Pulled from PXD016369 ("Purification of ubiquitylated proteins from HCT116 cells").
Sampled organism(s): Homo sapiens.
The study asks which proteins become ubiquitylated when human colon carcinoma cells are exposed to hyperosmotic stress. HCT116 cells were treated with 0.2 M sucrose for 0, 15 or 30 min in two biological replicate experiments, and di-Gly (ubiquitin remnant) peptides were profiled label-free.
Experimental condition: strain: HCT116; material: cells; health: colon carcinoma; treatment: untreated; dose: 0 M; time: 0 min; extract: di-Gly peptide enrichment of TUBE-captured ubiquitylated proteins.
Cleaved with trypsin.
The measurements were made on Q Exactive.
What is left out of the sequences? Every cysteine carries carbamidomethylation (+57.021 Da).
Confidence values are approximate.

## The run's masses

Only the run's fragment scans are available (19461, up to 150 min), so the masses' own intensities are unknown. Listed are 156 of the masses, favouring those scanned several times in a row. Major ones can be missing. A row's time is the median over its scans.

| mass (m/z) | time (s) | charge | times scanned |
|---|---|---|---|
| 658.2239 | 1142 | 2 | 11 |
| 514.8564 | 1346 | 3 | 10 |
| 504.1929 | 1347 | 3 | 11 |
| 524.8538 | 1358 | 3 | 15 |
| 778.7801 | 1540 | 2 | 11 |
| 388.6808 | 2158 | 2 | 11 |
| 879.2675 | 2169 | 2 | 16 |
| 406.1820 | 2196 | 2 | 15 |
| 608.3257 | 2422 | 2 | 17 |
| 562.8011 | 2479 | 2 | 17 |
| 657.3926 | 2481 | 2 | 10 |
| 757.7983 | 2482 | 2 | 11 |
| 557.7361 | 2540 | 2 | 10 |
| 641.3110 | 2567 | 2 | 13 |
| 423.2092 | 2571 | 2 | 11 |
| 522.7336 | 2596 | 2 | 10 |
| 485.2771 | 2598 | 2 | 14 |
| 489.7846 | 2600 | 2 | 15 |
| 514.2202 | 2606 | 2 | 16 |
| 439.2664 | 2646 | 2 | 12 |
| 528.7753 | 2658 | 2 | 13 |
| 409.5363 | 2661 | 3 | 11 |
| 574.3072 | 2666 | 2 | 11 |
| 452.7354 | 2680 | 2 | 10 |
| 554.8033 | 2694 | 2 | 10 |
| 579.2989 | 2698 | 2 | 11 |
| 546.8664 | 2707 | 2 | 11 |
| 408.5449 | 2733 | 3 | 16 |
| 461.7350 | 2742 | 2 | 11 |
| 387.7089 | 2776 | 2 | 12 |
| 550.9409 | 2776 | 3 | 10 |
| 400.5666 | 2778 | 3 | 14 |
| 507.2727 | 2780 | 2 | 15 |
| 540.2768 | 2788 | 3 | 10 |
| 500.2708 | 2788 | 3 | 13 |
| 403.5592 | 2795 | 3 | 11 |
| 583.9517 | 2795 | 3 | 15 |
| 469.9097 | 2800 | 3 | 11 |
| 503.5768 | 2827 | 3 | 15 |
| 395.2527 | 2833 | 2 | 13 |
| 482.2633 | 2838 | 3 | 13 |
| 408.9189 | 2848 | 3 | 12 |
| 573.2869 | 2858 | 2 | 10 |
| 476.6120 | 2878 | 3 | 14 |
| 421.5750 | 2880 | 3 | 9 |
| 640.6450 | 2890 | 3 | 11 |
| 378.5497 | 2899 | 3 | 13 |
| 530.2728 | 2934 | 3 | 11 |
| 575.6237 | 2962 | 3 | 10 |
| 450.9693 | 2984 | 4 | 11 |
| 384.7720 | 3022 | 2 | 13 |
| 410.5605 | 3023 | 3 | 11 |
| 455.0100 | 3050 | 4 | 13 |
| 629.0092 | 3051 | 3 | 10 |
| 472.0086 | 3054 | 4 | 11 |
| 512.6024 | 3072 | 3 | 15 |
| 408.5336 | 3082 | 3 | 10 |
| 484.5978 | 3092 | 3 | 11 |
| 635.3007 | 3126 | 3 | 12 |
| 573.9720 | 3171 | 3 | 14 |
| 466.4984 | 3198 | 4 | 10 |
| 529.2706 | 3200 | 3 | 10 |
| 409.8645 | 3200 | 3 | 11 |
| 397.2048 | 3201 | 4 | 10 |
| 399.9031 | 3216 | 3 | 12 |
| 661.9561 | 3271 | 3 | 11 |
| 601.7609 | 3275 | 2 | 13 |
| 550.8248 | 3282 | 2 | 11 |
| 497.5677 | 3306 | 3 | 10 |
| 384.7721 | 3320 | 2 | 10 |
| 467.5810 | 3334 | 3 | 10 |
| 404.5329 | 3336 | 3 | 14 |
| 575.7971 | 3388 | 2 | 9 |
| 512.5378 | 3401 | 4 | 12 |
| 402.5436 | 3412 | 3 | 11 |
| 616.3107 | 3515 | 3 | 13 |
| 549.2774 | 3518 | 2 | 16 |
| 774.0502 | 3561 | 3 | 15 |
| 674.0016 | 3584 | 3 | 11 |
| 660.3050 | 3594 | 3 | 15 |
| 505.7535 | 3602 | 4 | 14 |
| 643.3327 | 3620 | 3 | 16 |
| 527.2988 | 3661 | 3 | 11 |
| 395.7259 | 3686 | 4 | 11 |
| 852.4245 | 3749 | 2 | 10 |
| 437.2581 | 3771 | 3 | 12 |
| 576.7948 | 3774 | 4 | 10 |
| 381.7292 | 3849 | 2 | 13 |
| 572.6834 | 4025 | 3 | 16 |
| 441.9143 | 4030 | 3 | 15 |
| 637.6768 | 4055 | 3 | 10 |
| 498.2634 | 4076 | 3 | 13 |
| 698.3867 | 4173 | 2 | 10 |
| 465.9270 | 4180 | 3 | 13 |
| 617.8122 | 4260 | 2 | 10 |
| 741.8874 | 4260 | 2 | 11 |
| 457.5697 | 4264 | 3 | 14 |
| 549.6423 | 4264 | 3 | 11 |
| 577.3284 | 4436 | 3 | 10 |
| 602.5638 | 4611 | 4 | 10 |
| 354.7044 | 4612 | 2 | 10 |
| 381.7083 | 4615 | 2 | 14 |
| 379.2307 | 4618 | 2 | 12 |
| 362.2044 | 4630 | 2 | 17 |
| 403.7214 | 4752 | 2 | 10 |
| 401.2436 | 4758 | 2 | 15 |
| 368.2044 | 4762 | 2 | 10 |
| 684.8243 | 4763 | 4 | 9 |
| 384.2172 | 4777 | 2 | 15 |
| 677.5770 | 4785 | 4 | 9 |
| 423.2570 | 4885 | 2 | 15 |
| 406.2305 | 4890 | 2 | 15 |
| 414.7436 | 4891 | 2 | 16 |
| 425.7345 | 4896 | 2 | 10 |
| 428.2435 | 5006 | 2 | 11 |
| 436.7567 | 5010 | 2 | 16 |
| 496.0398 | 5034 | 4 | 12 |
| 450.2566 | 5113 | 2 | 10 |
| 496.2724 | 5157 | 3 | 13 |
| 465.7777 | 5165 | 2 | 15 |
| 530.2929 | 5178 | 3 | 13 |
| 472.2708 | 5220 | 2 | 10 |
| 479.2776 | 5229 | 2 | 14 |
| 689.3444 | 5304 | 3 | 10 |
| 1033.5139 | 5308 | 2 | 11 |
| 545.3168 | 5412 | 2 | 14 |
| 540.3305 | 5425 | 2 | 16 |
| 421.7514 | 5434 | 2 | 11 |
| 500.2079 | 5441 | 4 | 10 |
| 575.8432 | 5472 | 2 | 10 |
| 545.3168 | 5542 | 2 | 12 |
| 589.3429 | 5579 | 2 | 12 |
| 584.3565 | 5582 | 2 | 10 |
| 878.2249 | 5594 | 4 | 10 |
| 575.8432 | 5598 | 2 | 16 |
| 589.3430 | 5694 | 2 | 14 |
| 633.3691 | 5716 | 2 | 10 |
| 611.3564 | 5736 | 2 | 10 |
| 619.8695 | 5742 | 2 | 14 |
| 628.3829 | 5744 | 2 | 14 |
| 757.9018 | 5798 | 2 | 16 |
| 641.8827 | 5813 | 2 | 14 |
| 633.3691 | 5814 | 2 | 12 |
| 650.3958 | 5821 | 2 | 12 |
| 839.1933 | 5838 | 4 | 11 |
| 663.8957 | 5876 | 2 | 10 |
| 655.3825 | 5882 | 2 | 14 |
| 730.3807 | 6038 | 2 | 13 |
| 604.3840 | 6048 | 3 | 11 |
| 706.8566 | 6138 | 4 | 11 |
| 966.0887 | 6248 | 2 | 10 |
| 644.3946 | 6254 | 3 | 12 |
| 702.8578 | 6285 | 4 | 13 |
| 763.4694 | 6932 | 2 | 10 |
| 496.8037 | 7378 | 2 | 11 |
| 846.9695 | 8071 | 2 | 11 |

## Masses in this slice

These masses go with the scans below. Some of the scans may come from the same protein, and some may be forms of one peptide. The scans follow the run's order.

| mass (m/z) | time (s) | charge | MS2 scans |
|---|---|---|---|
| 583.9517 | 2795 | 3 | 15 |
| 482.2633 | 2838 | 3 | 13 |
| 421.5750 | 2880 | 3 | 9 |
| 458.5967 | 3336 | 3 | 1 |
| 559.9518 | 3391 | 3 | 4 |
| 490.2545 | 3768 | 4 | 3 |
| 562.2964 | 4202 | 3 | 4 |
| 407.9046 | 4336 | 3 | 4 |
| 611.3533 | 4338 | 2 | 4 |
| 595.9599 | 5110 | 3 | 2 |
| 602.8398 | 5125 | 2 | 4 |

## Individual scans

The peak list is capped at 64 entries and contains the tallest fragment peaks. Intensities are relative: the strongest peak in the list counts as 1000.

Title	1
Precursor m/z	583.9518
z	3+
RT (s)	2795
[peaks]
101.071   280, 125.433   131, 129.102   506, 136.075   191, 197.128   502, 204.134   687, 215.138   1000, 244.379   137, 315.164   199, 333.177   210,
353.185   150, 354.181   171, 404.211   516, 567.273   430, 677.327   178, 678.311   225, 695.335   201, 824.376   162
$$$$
Best candidate: ELQK[+114.0429]ANQEQYAEGK 0.90
Protein: Mortality factor 4-like protein 1 (MORF4L1, Q9UBU8)
What each peak is: 101.071 imm. Q; 129.102 y1-H2O; 136.075 imm. Y; 204.134 y2; 215.138 a2; 315.164 y3-H2O; 333.177 y3; 353.185 b3-H2O; 404.211 y4; 567.273 y5; 677.327 y6-H2O; 678.311 y6-NH3; 695.335 y6; 824.376 y7

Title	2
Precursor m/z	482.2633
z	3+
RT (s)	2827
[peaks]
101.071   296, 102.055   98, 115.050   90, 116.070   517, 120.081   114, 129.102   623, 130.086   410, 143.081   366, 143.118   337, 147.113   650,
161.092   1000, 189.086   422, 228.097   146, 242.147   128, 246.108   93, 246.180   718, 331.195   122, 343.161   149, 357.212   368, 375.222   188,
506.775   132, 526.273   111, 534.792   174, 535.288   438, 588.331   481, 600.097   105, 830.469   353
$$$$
Best candidate: TSGLQQK[+114.0429]NVEVK 0.99
Protein: Mortality factor 4-like protein 1 (MORF4L1, Q9UBU8)
What each peak is: 101.071 imm. Q; 102.055 imm. E; 129.102 y1-H2O; 130.086 y1-NH3; 147.113 y1; 161.092 a2; 189.086 b2; 228.097 b3-H2O; 242.147 int LQ; 246.108 b3; 246.180 y2; 343.161 int NVE; 357.212 y3-H2O; 375.222 y3; 534.792 y8-H2O++; 535.288 y8-NH3++; 588.331 y5; 830.469 y6

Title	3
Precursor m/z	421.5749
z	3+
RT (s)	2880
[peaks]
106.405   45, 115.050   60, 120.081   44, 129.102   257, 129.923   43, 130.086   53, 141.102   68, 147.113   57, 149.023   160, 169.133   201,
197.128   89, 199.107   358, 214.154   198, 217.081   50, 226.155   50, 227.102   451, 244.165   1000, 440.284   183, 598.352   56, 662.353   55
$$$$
Best candidate: PEPVK[+114.0429]SAPVPK 0.99
Protein: Histone H2B type 1-M (H2BC14, Q99879)
What each peak is: 129.102 y1-H2O; 130.086 y1-NH3; 147.113 y1; 169.133 int PV-CO; 197.128 int PV; 199.107 a2; 226.155 y2-H2O; 227.102 b2; 244.165 y2; 440.284 y4; 598.352 y6

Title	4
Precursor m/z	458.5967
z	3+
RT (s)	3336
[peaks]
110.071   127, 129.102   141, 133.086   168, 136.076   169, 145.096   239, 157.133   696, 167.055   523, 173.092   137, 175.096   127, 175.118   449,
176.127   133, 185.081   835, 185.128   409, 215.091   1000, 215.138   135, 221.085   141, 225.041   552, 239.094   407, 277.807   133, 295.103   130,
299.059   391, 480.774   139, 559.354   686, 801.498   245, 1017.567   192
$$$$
Best candidate: IATASEK[+114.0429]GTLIR 0.90
Protein: WD repeat domain phosphoinositide-interacting protein 3 (WDR45B, Q5MNZ6)
What each peak is: 157.133 a2; 175.118 y1; 185.128 b2; 559.354 y5; 801.498 y6; 1017.567 y8

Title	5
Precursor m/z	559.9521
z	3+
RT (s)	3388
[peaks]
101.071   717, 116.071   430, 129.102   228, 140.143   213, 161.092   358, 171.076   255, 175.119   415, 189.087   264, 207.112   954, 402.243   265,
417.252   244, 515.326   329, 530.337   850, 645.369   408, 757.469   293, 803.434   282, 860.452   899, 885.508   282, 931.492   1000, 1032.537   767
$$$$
Best candidate: STQESLTAGGTDLK[+114.0429]R 0.99
Protein: Leucine-rich repeat-containing protein 41 (LRRC41, Q15345)
What each peak is: 101.071 imm. Q; 161.092 a2; 171.076 b2-H2O; 175.119 y1; 189.087 b2; 417.252 y2; 530.337 y3; 645.369 y4; 803.434 y6; 860.452 y7; 931.492 y8; 1032.537 y9

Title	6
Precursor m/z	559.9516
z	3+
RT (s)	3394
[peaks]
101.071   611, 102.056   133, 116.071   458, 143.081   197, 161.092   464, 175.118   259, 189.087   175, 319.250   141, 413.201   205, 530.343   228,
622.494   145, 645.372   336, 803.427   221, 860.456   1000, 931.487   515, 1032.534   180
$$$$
Same precursor as scan 5 and at about the same time. Shared peaks include scan 5's b2, y1, y3, y4, y6, y7, y8 and y9.
Best candidate: STQESLTAGGTDLK[+114.0429]R 0.99
Protein: Leucine-rich repeat-containing protein 41 (LRRC41, Q15345)
What each peak is: 101.071 imm. Q; 102.056 imm. E; 161.092 a2; 175.118 y1; 189.087 b2; 530.343 y3; 645.372 y4; 803.427 y6; 860.456 y7; 931.487 y8; 1032.534 y9

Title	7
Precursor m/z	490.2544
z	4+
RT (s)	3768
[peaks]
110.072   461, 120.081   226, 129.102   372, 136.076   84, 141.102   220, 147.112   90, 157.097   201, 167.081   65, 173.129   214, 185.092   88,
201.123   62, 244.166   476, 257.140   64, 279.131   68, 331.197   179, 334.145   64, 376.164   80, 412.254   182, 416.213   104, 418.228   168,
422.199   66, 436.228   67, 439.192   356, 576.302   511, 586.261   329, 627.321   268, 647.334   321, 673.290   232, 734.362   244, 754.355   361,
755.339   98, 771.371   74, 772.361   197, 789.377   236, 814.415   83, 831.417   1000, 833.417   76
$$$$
Best candidate: ISDVHFSVK[+114.0429]PSASASSPK 0.99
Protein: Chromobox protein homolog 6 (CBX6, O95503)
What each peak is: 110.072 imm. H; 120.081 imm. F; 129.102 y1-H2O; 147.112 y1; 157.097 y3-H2O++; 167.081 int PS-H2O; 173.129 a2; 185.092 int PS; 201.123 b2; 244.166 y2; 331.197 y3; 416.213 y9++; 418.228 y4; 439.192 int SDVH; 576.302 y6; 647.334 y7; 734.362 y8; 814.415 b15++; 831.417 y9

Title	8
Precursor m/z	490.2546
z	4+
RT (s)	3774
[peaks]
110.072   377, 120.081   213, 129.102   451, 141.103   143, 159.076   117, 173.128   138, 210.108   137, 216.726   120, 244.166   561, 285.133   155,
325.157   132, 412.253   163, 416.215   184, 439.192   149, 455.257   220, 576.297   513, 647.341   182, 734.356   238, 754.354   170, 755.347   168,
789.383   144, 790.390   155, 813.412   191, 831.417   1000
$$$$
The same precursor as scan 7 and at about the same time. The peaks in common include scan 7's y2, y6, y7, y8, y9 and y9++.
Best candidate: ISDVHFSVK[+114.0429]PSASASSPK 0.90
Protein: Chromobox protein homolog 6 (CBX6, O95503)
What each peak is: 110.072 imm. H; 120.081 imm. F; 129.102 y1-H2O; 159.076 int SA; 173.128 a2; 244.166 y2; 285.133 int HF; 416.215 y9++; 439.192 int SDVH; 576.297 y6; 647.341 y7; 734.356 y8; 813.412 y9-H2O; 831.417 y9

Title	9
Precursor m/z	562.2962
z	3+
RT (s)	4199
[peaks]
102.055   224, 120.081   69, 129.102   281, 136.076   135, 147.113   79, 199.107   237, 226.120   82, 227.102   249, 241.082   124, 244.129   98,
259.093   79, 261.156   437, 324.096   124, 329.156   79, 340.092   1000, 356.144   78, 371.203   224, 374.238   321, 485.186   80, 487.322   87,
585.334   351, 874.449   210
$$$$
Best candidate: GAK[+114.0429]LTPEEEEILNK 0.99
Protein: Small ribosomal subunit protein eS8 (RPS8, P62241)
What each peak is: 102.055 imm. E; 129.102 y1-H2O; 147.113 y1; 244.129 y2-NH3; 261.156 y2; 356.144 int PEE; 371.203 b3; 374.238 y3; 485.186 int PEEE; 487.322 y4; 585.334 b5; 874.449 y7

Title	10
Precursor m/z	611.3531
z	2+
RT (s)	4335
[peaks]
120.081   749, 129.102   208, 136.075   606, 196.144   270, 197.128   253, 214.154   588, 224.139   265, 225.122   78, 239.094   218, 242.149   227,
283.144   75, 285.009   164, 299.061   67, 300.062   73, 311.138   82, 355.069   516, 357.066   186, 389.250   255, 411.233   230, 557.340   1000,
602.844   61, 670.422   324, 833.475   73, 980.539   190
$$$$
Best candidate: QLFYLPAK[+114.0429]K 0.98
Protein: Mortality factor 4-like protein 1 (MORF4L1, Q9UBU8)
What each peak is: 120.081 imm. F; 129.102 y1-H2O; 136.075 imm. Y; 214.154 a2; 224.139 b2-H2O; 225.122 b2-NH3; 242.149 b2; 283.144 int FY-CO; 311.138 int FY; 389.250 y2; 411.233 int PAK[+114.0429]; 557.340 y4; 602.844 precursor-NH3++; 670.422 y5; 833.475 y6; 980.539 y7

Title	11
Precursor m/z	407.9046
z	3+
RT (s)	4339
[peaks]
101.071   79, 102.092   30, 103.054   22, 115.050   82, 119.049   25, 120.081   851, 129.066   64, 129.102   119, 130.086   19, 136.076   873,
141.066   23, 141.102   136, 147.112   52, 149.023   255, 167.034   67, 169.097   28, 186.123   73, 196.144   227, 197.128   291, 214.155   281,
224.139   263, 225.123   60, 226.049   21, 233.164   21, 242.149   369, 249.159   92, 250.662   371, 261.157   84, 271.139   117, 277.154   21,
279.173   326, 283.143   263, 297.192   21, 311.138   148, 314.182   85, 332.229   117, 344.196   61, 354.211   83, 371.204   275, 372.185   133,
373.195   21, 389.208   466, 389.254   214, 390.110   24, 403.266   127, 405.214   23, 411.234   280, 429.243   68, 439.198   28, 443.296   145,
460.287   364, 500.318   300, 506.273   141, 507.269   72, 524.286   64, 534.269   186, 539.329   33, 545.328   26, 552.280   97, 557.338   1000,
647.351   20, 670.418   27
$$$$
Same neutral mass as scan 10, at another charge and at about the same time. Shared peaks include scan 10's b2, y2, y4 and y5.
Best candidate: QLFYLPAK[+114.0429]K 0.99
Protein: Mortality factor 4-like protein 1 (MORF4L1, Q9UBU8)
What each peak is: 101.071 a1; 120.081 imm. F; 129.102 y1-H2O; 130.086 y1-NH3; 136.076 imm. Y; 141.102 int PA-CO; 147.112 y1; 169.097 int PA; 214.155 a2; 224.139 b2-H2O; 225.123 b2-NH3; 233.164 int LF-CO; 242.149 b2; 249.159 int YL-CO; 261.157 int LF; 277.154 int YL; 279.173 y4++; 283.143 int FY-CO; 311.138 int FY; 314.182 int AK[+114.0429]; 371.204 b3-H2O; 389.254 y2; 411.234 int PAK[+114.0429]; 460.287 y3; 524.286 a4; 534.269 b4-H2O; 539.329 y4-H2O; 552.280 b4; 557.338 y4; 647.351 b5-H2O; 670.418 y5

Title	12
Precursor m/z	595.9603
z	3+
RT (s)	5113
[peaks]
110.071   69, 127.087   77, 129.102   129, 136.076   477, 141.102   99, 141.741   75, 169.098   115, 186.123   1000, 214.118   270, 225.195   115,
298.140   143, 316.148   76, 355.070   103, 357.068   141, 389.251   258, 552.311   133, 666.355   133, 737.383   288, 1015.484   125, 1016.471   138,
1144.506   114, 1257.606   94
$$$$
Best candidate: NVDSILEDYANYK[+114.0429]K 0.99
Protein: Mortality factor 4-like protein 1 (MORF4L1, Q9UBU8)
What each peak is: 129.102 y1-H2O; 136.076 imm. Y; 186.123 a2; 214.118 b2; 298.140 int DSI-H2O; 316.148 int DSI; 389.251 y2; 552.311 y3; 666.355 y4; 737.383 y5; 1015.484 y7; 1144.506 y8; 1257.606 y9

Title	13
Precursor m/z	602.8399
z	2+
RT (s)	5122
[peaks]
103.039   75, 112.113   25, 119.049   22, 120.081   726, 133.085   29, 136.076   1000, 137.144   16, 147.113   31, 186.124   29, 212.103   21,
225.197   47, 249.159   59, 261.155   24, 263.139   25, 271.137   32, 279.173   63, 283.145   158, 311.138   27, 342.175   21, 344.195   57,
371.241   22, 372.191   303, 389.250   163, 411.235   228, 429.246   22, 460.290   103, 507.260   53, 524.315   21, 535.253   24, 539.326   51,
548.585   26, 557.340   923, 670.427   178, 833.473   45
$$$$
Against scan 10, this peptide measures about 17.03 Da lighter. The peaks in common include that scan's y2, y4 and y5.
Best candidate: [-17.0265]-QLFYLPAK[+114.0429]K 0.90; or [-17.0265]-QLFYLPAKK[+114.0429] 0.10
The fragments leave the site open.
Protein: Mortality factor 4-like protein 1 (MORF4L1, Q9UBU8)
What each peak is, taking the likeliest candidate: 120.081 imm. F; 136.076 imm. Y; 147.113 y1; 279.173 y4++; 283.145 int FY-CO; 311.138 int FY; 344.195 a3; 371.241 y2-H2O; 372.191 b3; 389.250 y2; 411.235 int PAK[+114.0429]; 460.290 y3; 507.260 a4; 524.315 int LPAK[+114.0429]; 535.253 b4; 539.326 y4-H2O; 557.340 y4; 670.427 y5

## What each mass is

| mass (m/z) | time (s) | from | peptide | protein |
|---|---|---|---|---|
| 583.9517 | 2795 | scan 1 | ELQK[+114.0429]ANQEQYAEGK | MORF4L1 |
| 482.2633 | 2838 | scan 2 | TSGLQQK[+114.0429]NVEVK | MORF4L1 |
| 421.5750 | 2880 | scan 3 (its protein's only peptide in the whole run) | PEPVK[+114.0429]SAPVPK | H2BC14 (rests on one peptide) |
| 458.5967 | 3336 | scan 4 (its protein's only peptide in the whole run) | IATASEK[+114.0429]GTLIR | WDR45B (rests on one peptide) |
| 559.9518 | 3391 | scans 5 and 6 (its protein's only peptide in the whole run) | STQESLTAGGTDLK[+114.0429]R | LRRC41 (rests on one peptide) |
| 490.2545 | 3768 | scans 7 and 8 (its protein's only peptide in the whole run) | ISDVHFSVK[+114.0429]PSASASSPK | CBX6 (rests on one peptide) |
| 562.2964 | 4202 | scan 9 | GAK[+114.0429]LTPEEEEILNK | RPS8 |
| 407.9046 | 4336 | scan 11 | QLFYLPAK[+114.0429]K | MORF4L1 |
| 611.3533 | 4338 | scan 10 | QLFYLPAK[+114.0429]K | MORF4L1 |
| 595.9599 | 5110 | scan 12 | NVDSILEDYANYK[+114.0429]K | MORF4L1 |
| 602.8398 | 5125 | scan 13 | [-17.0265]-QLFYLPAK[+114.0429]K (site uncertain) | MORF4L1 |

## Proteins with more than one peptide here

- Scans 1, 2, 10, 11, 12 and 13: 4 peptides of Mortality factor 4-like protein 1 (MORF4L1, Q9UBU8). These scans cover residues 114-127, 137-148 and 219-241 of its 362 residues.